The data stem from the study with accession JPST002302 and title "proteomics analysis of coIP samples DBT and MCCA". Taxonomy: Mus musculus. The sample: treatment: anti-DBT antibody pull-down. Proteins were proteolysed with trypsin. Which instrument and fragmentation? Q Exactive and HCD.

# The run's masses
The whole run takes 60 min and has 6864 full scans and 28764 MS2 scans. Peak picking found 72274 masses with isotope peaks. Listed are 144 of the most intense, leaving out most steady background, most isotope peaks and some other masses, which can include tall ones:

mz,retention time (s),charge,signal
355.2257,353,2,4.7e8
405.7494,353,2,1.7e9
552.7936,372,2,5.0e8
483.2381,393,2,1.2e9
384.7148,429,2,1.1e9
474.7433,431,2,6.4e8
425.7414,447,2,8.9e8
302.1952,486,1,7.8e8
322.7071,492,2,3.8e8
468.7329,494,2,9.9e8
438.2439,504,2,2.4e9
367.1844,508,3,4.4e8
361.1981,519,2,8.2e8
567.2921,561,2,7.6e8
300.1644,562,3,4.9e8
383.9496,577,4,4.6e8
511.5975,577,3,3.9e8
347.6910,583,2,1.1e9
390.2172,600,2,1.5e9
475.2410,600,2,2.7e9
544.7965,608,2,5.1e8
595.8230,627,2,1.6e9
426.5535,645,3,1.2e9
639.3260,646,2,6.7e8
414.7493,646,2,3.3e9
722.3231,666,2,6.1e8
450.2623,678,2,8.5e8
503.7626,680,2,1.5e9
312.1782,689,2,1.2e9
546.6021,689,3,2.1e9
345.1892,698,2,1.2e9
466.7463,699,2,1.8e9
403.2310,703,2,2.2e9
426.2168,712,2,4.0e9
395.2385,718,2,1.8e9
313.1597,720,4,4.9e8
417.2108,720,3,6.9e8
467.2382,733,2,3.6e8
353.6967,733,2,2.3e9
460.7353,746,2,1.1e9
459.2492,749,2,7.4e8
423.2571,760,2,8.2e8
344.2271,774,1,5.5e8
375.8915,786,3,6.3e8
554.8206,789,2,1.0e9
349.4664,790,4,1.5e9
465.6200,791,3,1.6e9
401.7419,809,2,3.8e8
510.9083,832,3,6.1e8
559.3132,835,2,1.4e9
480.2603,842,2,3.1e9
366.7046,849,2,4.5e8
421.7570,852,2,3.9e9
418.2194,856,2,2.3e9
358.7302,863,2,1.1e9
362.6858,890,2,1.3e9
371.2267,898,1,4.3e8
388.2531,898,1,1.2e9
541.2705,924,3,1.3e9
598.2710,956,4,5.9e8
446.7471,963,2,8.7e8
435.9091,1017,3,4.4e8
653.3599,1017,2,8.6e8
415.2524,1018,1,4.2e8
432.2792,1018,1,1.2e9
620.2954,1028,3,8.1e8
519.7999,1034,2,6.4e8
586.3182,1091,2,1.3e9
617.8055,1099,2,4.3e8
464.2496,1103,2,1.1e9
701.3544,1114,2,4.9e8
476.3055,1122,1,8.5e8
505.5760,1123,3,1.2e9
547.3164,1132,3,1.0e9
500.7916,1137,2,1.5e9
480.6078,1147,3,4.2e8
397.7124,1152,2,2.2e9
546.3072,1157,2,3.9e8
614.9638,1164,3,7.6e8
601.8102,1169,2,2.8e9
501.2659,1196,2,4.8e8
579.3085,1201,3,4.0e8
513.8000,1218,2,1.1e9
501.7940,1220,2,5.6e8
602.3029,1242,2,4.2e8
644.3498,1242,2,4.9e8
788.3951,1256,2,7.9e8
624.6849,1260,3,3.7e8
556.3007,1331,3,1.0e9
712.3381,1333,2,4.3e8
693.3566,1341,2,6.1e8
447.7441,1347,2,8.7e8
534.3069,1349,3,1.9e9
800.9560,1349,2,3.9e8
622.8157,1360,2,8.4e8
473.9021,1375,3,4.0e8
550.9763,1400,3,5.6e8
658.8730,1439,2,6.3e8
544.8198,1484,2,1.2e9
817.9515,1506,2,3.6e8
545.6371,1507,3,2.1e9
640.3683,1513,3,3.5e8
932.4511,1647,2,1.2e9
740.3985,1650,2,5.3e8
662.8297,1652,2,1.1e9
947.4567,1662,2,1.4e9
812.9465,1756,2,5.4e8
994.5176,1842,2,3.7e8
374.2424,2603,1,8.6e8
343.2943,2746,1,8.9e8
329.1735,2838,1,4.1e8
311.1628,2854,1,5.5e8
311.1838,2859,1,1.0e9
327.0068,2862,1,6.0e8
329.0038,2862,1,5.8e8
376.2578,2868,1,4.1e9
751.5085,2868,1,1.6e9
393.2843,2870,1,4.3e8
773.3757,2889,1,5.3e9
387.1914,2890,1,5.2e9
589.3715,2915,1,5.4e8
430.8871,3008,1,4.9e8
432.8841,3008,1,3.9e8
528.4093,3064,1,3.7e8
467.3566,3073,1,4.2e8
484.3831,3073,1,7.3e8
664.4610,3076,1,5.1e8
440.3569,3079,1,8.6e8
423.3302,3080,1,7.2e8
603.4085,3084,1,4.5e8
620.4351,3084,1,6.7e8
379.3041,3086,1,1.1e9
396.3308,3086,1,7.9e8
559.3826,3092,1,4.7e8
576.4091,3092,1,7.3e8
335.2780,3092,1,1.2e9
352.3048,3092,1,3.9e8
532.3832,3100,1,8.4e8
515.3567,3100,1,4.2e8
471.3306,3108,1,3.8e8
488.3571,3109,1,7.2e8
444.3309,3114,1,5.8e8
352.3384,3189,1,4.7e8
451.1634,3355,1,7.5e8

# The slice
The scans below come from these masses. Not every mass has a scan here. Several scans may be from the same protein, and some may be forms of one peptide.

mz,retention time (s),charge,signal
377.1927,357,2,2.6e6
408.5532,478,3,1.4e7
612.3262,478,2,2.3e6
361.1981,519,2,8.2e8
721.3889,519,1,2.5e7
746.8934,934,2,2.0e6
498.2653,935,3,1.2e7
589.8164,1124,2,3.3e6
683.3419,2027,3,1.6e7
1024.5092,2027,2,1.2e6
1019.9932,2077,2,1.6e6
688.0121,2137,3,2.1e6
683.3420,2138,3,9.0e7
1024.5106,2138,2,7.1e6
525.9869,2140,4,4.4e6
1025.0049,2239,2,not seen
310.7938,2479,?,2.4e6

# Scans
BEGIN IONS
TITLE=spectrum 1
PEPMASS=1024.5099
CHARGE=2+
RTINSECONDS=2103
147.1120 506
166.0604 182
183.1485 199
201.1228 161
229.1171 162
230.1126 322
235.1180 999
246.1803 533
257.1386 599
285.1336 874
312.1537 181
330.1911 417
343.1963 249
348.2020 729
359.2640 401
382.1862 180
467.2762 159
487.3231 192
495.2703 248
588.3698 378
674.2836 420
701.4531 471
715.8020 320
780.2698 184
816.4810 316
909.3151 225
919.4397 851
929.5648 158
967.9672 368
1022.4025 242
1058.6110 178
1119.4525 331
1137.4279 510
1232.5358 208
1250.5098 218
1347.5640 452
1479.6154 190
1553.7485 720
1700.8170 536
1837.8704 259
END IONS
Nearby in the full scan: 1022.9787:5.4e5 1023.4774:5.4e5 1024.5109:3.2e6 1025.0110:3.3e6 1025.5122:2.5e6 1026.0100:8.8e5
Peaks accounted for:
147.11  y1
183.15  a2
201.12  int(ID-CO)
229.12  int(ID)
230.11  int(TQ)
235.12  int(PH)
246.18  y2
257.14  int(HF-CO)
285.13  int(HF)
330.19  b3-H2O
343.20  int(LTQ)
348.20  b3
359.26  y3
382.19  int(PHF)
467.28  a4
487.32  y4
495.27  b4
588.37  y5
674.28  b11++
701.45  y6
816.48  y7
919.44  y15++
929.56  y8
967.97  y16++
1058.61  y9
1119.45  b9
1232.54  b10
1347.56  b11
1553.75  y13
1700.82  y14
1837.87  y15
Best hit: IPHFGYC(+57.02)DEIDLTQLVK
ID confidence: almost certain, 99%

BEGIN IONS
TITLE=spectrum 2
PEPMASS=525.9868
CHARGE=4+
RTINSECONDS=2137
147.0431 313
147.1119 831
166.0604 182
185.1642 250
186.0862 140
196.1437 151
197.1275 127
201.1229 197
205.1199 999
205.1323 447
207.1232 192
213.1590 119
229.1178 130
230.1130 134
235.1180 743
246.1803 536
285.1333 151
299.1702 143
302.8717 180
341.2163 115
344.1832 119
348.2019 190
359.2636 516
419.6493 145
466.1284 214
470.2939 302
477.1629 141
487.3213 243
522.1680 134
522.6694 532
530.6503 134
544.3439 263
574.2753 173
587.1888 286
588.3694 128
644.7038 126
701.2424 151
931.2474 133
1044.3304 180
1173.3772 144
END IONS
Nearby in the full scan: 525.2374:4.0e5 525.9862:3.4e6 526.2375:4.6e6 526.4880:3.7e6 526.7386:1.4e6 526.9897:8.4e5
Peaks accounted for:
147.11  y1
246.18  y2
341.22  int(QLV)
348.20  b3
359.26  y3
470.29  y4-NH3
487.32  y4
522.17  b8++
588.37  y5
Best hit: IPHFGYC(+57.02)DEIDLTQLVK plus an iron(III) ion in place of three protons (+52.911 Da), site not determined
ID confidence: about even, 40%

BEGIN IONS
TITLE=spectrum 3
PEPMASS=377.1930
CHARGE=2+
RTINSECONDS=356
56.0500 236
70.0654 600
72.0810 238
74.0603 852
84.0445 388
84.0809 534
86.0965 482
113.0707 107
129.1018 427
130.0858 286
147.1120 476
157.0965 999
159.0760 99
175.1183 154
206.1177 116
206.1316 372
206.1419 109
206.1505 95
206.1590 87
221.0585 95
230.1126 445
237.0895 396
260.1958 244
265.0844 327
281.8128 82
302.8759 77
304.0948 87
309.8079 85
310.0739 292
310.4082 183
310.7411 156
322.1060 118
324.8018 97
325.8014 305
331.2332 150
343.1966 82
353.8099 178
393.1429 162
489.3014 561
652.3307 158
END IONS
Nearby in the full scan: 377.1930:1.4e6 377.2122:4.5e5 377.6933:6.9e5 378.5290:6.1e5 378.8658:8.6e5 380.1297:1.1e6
Peaks accounted for:
74.06  a1
84.08  immonium K-NH3
86.10  immonium L/I
129.10  y1-H2O
130.09  y1-NH3
147.11  y1
230.11  int(SAA)
237.09  a2
260.20  y2
265.08  b2
304.09  int(M(+31.99)SA-H2O)
322.11  int(M(+31.99)SA)
331.23  y3
343.20  int(SAAL)
393.14  int(M(+31.99)SAA)
489.30  y5
652.33  y6
Best hit: TM(+31.99)SAALK
ID confidence: highly likely, 90%

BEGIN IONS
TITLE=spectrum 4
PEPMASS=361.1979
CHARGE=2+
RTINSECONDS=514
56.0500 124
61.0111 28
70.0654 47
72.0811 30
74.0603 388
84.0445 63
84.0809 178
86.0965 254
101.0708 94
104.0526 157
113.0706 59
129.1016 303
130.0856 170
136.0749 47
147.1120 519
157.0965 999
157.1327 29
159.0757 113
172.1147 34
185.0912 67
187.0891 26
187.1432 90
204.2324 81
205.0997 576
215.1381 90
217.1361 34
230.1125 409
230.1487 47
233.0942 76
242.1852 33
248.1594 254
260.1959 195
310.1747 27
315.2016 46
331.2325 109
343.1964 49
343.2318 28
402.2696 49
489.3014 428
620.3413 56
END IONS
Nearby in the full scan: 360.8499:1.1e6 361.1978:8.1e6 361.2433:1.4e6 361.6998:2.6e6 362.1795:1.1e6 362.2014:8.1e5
Relative to scan 3, the neutral mass is about 31.99 Da lighter. The peaks in common include that scan's y1, y2, y3 and y5. Moved by the same mass: scan 3's b2 to 233.09, y6 to 620.34.
Peaks accounted for:
74.06  a1
84.08  immonium K-NH3
86.10  immonium L/I
104.05  immonium M
129.10  y1-H2O
130.09  y1-NH3
147.11  y1
159.08  int(SA)
205.10  a2
230.11  int(SAA)
233.09  b2
242.19  y2-H2O
260.20  y2
331.23  y3
343.20  int(SAAL)
402.27  y4
489.30  y5
620.34  y6
Best hit: TMSAALK
ID confidence: almost certain, 99%

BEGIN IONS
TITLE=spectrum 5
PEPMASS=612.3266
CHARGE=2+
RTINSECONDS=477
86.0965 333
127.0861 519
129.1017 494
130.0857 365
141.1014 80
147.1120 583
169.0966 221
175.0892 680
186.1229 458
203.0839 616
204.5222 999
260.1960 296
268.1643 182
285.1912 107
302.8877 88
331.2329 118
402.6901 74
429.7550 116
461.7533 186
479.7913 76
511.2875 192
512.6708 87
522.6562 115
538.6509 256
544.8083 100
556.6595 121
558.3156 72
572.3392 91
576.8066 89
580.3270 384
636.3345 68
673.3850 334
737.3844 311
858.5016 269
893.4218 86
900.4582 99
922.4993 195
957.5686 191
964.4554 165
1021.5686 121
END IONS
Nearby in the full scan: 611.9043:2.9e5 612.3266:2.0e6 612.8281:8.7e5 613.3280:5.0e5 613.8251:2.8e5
Relative to scan 4, this peptide measures about 502.26 Da heavier. Recurring here: scan 4's y1, y2 and y3.
Peaks accounted for:
86.10  immonium L/I
129.10  y1-H2O
130.09  y1-NH3
147.11  y1
175.09  a2
203.08  b2
260.20  y2
285.19  int(VK(+57.02))
331.23  y3
402.69  b7-H2O++
429.76  y8-CH4SO++
461.75  y8++
511.29  y9++
544.81  y10-CH4SO++
572.34  y6-CH4SO
576.81  y10++
580.33  precursor-CH4SO++
636.33  y6
673.39  y7-CH4SO
737.38  y7
858.50  y8-CH4SO
893.42  b8
900.46  b9-CH4SO
922.50  y8
957.57  y9-CH4SO
964.46  b9
1021.57  y9
Best hit: AMVK(+57.02)TM(+15.99)SAALK
ID confidence: highly likely, 90%

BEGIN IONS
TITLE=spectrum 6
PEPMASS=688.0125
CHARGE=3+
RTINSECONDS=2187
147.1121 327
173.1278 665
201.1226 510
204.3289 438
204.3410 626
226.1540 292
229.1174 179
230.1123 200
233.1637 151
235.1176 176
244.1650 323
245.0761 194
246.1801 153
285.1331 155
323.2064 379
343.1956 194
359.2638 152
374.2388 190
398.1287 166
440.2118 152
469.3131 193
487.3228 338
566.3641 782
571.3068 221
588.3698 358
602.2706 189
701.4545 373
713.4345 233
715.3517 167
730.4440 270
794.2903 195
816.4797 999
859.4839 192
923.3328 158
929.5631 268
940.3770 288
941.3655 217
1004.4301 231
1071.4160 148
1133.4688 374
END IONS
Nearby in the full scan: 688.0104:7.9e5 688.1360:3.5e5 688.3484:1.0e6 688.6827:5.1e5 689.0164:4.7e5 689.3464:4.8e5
Compared with scan 1, the neutral mass is about 14.01 Da heavier. Recurring here: that scan's y1, y2, y3, y4, y5, y6, y7 and y8. Moved by the same mass: that scan's b9 to 1133.47.
Peaks accounted for:
147.11  y1
244.17  y4++
246.18  y2
343.20  int(LTQ)
359.26  y3
469.31  y4-H2O
487.32  y4
588.37  y5
602.27  int(PHFGY)
701.45  y6
715.35  b6
816.48  y7
929.56  y8
1004.43  b8
1133.47  b9
Best hit: IPHFGYC(+71.04)DEIDLTQLVK
ID confidence: more likely than not, 70%

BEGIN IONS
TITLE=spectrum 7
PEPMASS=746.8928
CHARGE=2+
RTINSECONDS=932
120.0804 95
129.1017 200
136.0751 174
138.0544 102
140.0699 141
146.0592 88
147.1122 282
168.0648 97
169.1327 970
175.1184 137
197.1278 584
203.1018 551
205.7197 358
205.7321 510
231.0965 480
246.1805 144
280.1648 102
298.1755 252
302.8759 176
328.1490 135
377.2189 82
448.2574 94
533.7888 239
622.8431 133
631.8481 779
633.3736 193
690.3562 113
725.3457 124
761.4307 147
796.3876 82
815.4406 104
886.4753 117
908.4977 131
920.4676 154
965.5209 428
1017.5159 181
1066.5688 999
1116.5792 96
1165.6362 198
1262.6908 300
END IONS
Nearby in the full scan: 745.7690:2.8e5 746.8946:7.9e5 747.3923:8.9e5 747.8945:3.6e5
Peaks accounted for:
120.08  immonium F
129.10  y1-H2O
147.11  y1
169.13  int(PV-CO)
197.13  int(PV)
203.10  a2
231.10  b2
246.18  y2
280.16  int(PVT-H2O)
298.18  int(PVT)
328.15  b3
377.22  y3
448.26  y4
533.79  y9++
622.84  y11-H2O++
631.85  y11++
633.37  y5
761.43  y6
908.50  y7
965.52  y8
1066.57  y9
1165.64  y10
1262.69  y11
Best hit: TEPVTGFQK(+57.02)AMVK
ID confidence: highly likely, 90%

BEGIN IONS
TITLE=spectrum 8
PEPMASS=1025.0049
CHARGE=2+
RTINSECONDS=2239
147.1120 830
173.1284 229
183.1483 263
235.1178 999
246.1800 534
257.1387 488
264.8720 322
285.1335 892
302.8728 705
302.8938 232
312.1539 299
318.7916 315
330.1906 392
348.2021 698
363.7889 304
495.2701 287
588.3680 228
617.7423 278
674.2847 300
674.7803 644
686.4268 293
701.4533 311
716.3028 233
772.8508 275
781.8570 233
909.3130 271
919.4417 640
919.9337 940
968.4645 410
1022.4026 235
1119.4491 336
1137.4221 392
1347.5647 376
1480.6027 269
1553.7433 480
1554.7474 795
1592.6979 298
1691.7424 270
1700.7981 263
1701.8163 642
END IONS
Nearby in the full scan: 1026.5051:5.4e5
Peaks accounted for:
147.11  y1
183.15  a2
246.18  y2
330.19  b3-H2O
348.20  b3
495.27  b4
588.37  y5
674.28  b11++
674.78  b11++ isotope
701.45  y6
919.44  y15++
1119.45  b9
1347.56  b11
1553.74  y13
1554.75  y13 isotope
1700.80  y14
Best hit: IPHFGYC(+57.02)DEIDLTQLVK selected as M+1
ID confidence: highly likely, 90%

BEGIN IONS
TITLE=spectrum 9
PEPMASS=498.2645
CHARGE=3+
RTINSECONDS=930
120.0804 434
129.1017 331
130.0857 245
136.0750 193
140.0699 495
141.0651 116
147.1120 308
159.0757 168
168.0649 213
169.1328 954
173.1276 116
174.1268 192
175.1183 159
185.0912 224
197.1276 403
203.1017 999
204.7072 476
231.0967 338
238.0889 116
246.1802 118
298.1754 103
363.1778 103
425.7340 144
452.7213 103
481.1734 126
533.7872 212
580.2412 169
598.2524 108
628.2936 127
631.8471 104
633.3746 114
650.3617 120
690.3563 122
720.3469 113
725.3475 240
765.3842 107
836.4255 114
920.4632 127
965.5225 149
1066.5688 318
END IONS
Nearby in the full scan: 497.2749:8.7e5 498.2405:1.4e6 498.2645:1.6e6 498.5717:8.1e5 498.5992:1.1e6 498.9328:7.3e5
The same neutral mass as scan 7, in a different charge state and at about the same time. Shared peaks include that scan's b2, y1, y2, y5, y8, y9, y9++ and y11++.
Peaks accounted for:
120.08  immonium F
129.10  y1-H2O
130.09  y1-NH3
147.11  y1
203.10  a2
231.10  b2
246.18  y2
298.18  int(PVT)
533.79  y9++
631.85  y11++
633.37  y5
965.52  y8
1066.57  y9
Best hit: TEPVTGFQK(+57.02)AMVK
ID confidence: more likely than not, 70%

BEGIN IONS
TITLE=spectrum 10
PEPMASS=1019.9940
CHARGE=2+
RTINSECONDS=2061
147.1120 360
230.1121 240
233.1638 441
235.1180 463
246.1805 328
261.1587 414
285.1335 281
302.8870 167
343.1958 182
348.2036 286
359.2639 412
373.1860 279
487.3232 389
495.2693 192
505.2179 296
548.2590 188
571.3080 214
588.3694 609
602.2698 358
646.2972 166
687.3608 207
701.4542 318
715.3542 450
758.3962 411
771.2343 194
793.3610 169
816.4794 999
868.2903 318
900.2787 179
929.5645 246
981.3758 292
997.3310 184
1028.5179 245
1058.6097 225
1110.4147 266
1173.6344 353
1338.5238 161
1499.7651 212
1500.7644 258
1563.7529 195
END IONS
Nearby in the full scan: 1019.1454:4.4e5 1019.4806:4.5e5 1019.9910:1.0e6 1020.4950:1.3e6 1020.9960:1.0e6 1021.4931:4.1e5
Relative to scan 1, this peptide measures about 9.03 Da lighter. Shared peaks include scan 1's y2, y3, y4, y5, y6, y7, y8 and y9. Shifted by that mass: that scan's b9 to 1110.41, b11 to 1338.52.
Peaks accounted for:
147.11  y1
230.11  int(TQ)
235.12  int(PH)
246.18  y2
285.13  int(HF)
343.20  int(LTQ)
348.20  b3
359.26  y3
487.32  y4
495.27  b4
505.22  int(HFGY)
588.37  y5
602.27  int(PHFGY)
687.36  a6
701.45  y6
715.35  b6
816.48  y7
929.56  y8
981.38  b8
1058.61  y9
1110.41  b9
1173.63  y10
1338.52  b11
Best hit: IPHFGYC(+47.98)DEIDLTQLVK
ID confidence: highly likely, 90%

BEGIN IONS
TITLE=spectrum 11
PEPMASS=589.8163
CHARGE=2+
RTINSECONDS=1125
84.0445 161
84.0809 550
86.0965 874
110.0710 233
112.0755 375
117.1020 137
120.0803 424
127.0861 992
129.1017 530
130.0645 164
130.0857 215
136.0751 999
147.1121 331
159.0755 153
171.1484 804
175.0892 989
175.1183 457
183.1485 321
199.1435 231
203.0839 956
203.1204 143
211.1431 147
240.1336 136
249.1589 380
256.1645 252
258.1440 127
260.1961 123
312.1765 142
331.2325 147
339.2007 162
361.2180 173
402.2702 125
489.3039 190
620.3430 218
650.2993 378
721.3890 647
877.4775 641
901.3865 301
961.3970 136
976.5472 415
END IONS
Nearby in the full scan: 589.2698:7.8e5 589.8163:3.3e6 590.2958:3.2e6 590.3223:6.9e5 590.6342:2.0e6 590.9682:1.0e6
Against scan 5, this peptide measures about 45.02 Da lighter. Shared peaks include that scan's b2, y1, y2 and y3. Moved by the same mass: that scan's y8 to 877.48, y9 to 976.55.
Peaks accounted for:
84.08  immonium K-NH3
86.10  immonium L/I
129.10  y1-H2O
130.09  y1-NH3
147.11  y1
175.09  a2
203.08  b2
256.16  int(AAL)
260.20  y2
331.23  y3
402.27  y4
489.30  y5
620.34  y6
721.39  y7
877.48  y8
976.55  y9
Best hit: AMVK(+27.99)TMSAALK
ID confidence: highly likely, 90%

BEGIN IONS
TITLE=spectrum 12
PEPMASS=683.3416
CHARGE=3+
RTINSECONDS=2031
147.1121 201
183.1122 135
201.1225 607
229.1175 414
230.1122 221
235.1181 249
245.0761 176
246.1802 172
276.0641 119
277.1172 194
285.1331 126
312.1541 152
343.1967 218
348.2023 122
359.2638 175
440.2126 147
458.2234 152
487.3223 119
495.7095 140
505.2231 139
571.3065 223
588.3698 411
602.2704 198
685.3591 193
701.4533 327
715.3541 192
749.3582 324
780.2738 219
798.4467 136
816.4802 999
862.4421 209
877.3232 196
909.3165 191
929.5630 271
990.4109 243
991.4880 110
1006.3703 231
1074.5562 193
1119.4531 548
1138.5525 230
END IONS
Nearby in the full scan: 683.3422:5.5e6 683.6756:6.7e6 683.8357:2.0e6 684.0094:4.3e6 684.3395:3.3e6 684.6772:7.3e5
Same neutral mass as scan 1, at another charge. Shared peaks include that scan's y1, y2, y3, y4, y5, y6, y7 and y8.
Peaks accounted for:
147.11  y1
201.12  int(ID-CO)
229.12  int(ID)
230.11  int(TQ)
235.12  int(PH)
245.08  int(DE)
246.18  y2
276.06  int(C(+57.02)D)
285.13  int(HF)
343.20  int(LTQ)
348.20  b3
359.26  y3
458.22  int(DLTQ)
487.32  y4
495.71  b8++
588.37  y5
602.27  int(PHFGY)
701.45  y6
715.35  b6
816.48  y7
929.56  y8
990.41  b8
1119.45  b9
Best hit: IPHFGYC(+57.02)DEIDLTQLVK
ID confidence: almost certain, 99%

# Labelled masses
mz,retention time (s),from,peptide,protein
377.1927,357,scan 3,TM(+31.99)SAALK,Dbt
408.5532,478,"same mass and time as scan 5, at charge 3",AMVK(+57.02)TM(+15.99)SAALK,Dbt
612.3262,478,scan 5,AMVK(+57.02)TM(+15.99)SAALK,Dbt
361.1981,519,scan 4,TMSAALK,Dbt
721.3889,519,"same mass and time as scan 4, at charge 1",TMSAALK,Dbt
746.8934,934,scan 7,TEPVTGFQK(+57.02)AMVK,Dbt
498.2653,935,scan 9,TEPVTGFQK(+57.02)AMVK (uncertain),"Dbt, if the peptide is right"
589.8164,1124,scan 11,AMVK(+27.99)TMSAALK,Dbt
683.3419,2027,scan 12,IPHFGYC(+57.02)DEIDLTQLVK,Dbt
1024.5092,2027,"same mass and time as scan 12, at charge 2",IPHFGYC(+57.02)DEIDLTQLVK,Dbt
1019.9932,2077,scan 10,IPHFGYC(+47.98)DEIDLTQLVK,Dbt
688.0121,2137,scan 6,IPHFGYC(+71.04)DEIDLTQLVK (uncertain),"Dbt, if the peptide is right"
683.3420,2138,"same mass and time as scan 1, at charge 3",IPHFGYC(+57.02)DEIDLTQLVK,Dbt
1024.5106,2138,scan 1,IPHFGYC(+57.02)DEIDLTQLVK,Dbt
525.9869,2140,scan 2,"IPHFGYC(+57.02)DEIDLTQLVK plus an iron(III) ion in place of three protons (+52.911 Da), site not determined (only a guess)","Dbt, if the peptide is right"
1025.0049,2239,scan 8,IPHFGYC(+57.02)DEIDLTQLVK selected as M+1,Dbt
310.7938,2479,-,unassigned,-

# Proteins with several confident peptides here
- Scans 1, 3, 4, 5, 7, 8, 10, 11 and 12: 4 peptides of Lipoamide acyltransferase component of branched-chain alpha-keto acid dehydrogenase complex, mitochondrial (Dbt, P53395). These scans cover residues 253-289 of its 482 residues. Scans 2, 6 and 9 may belong here too.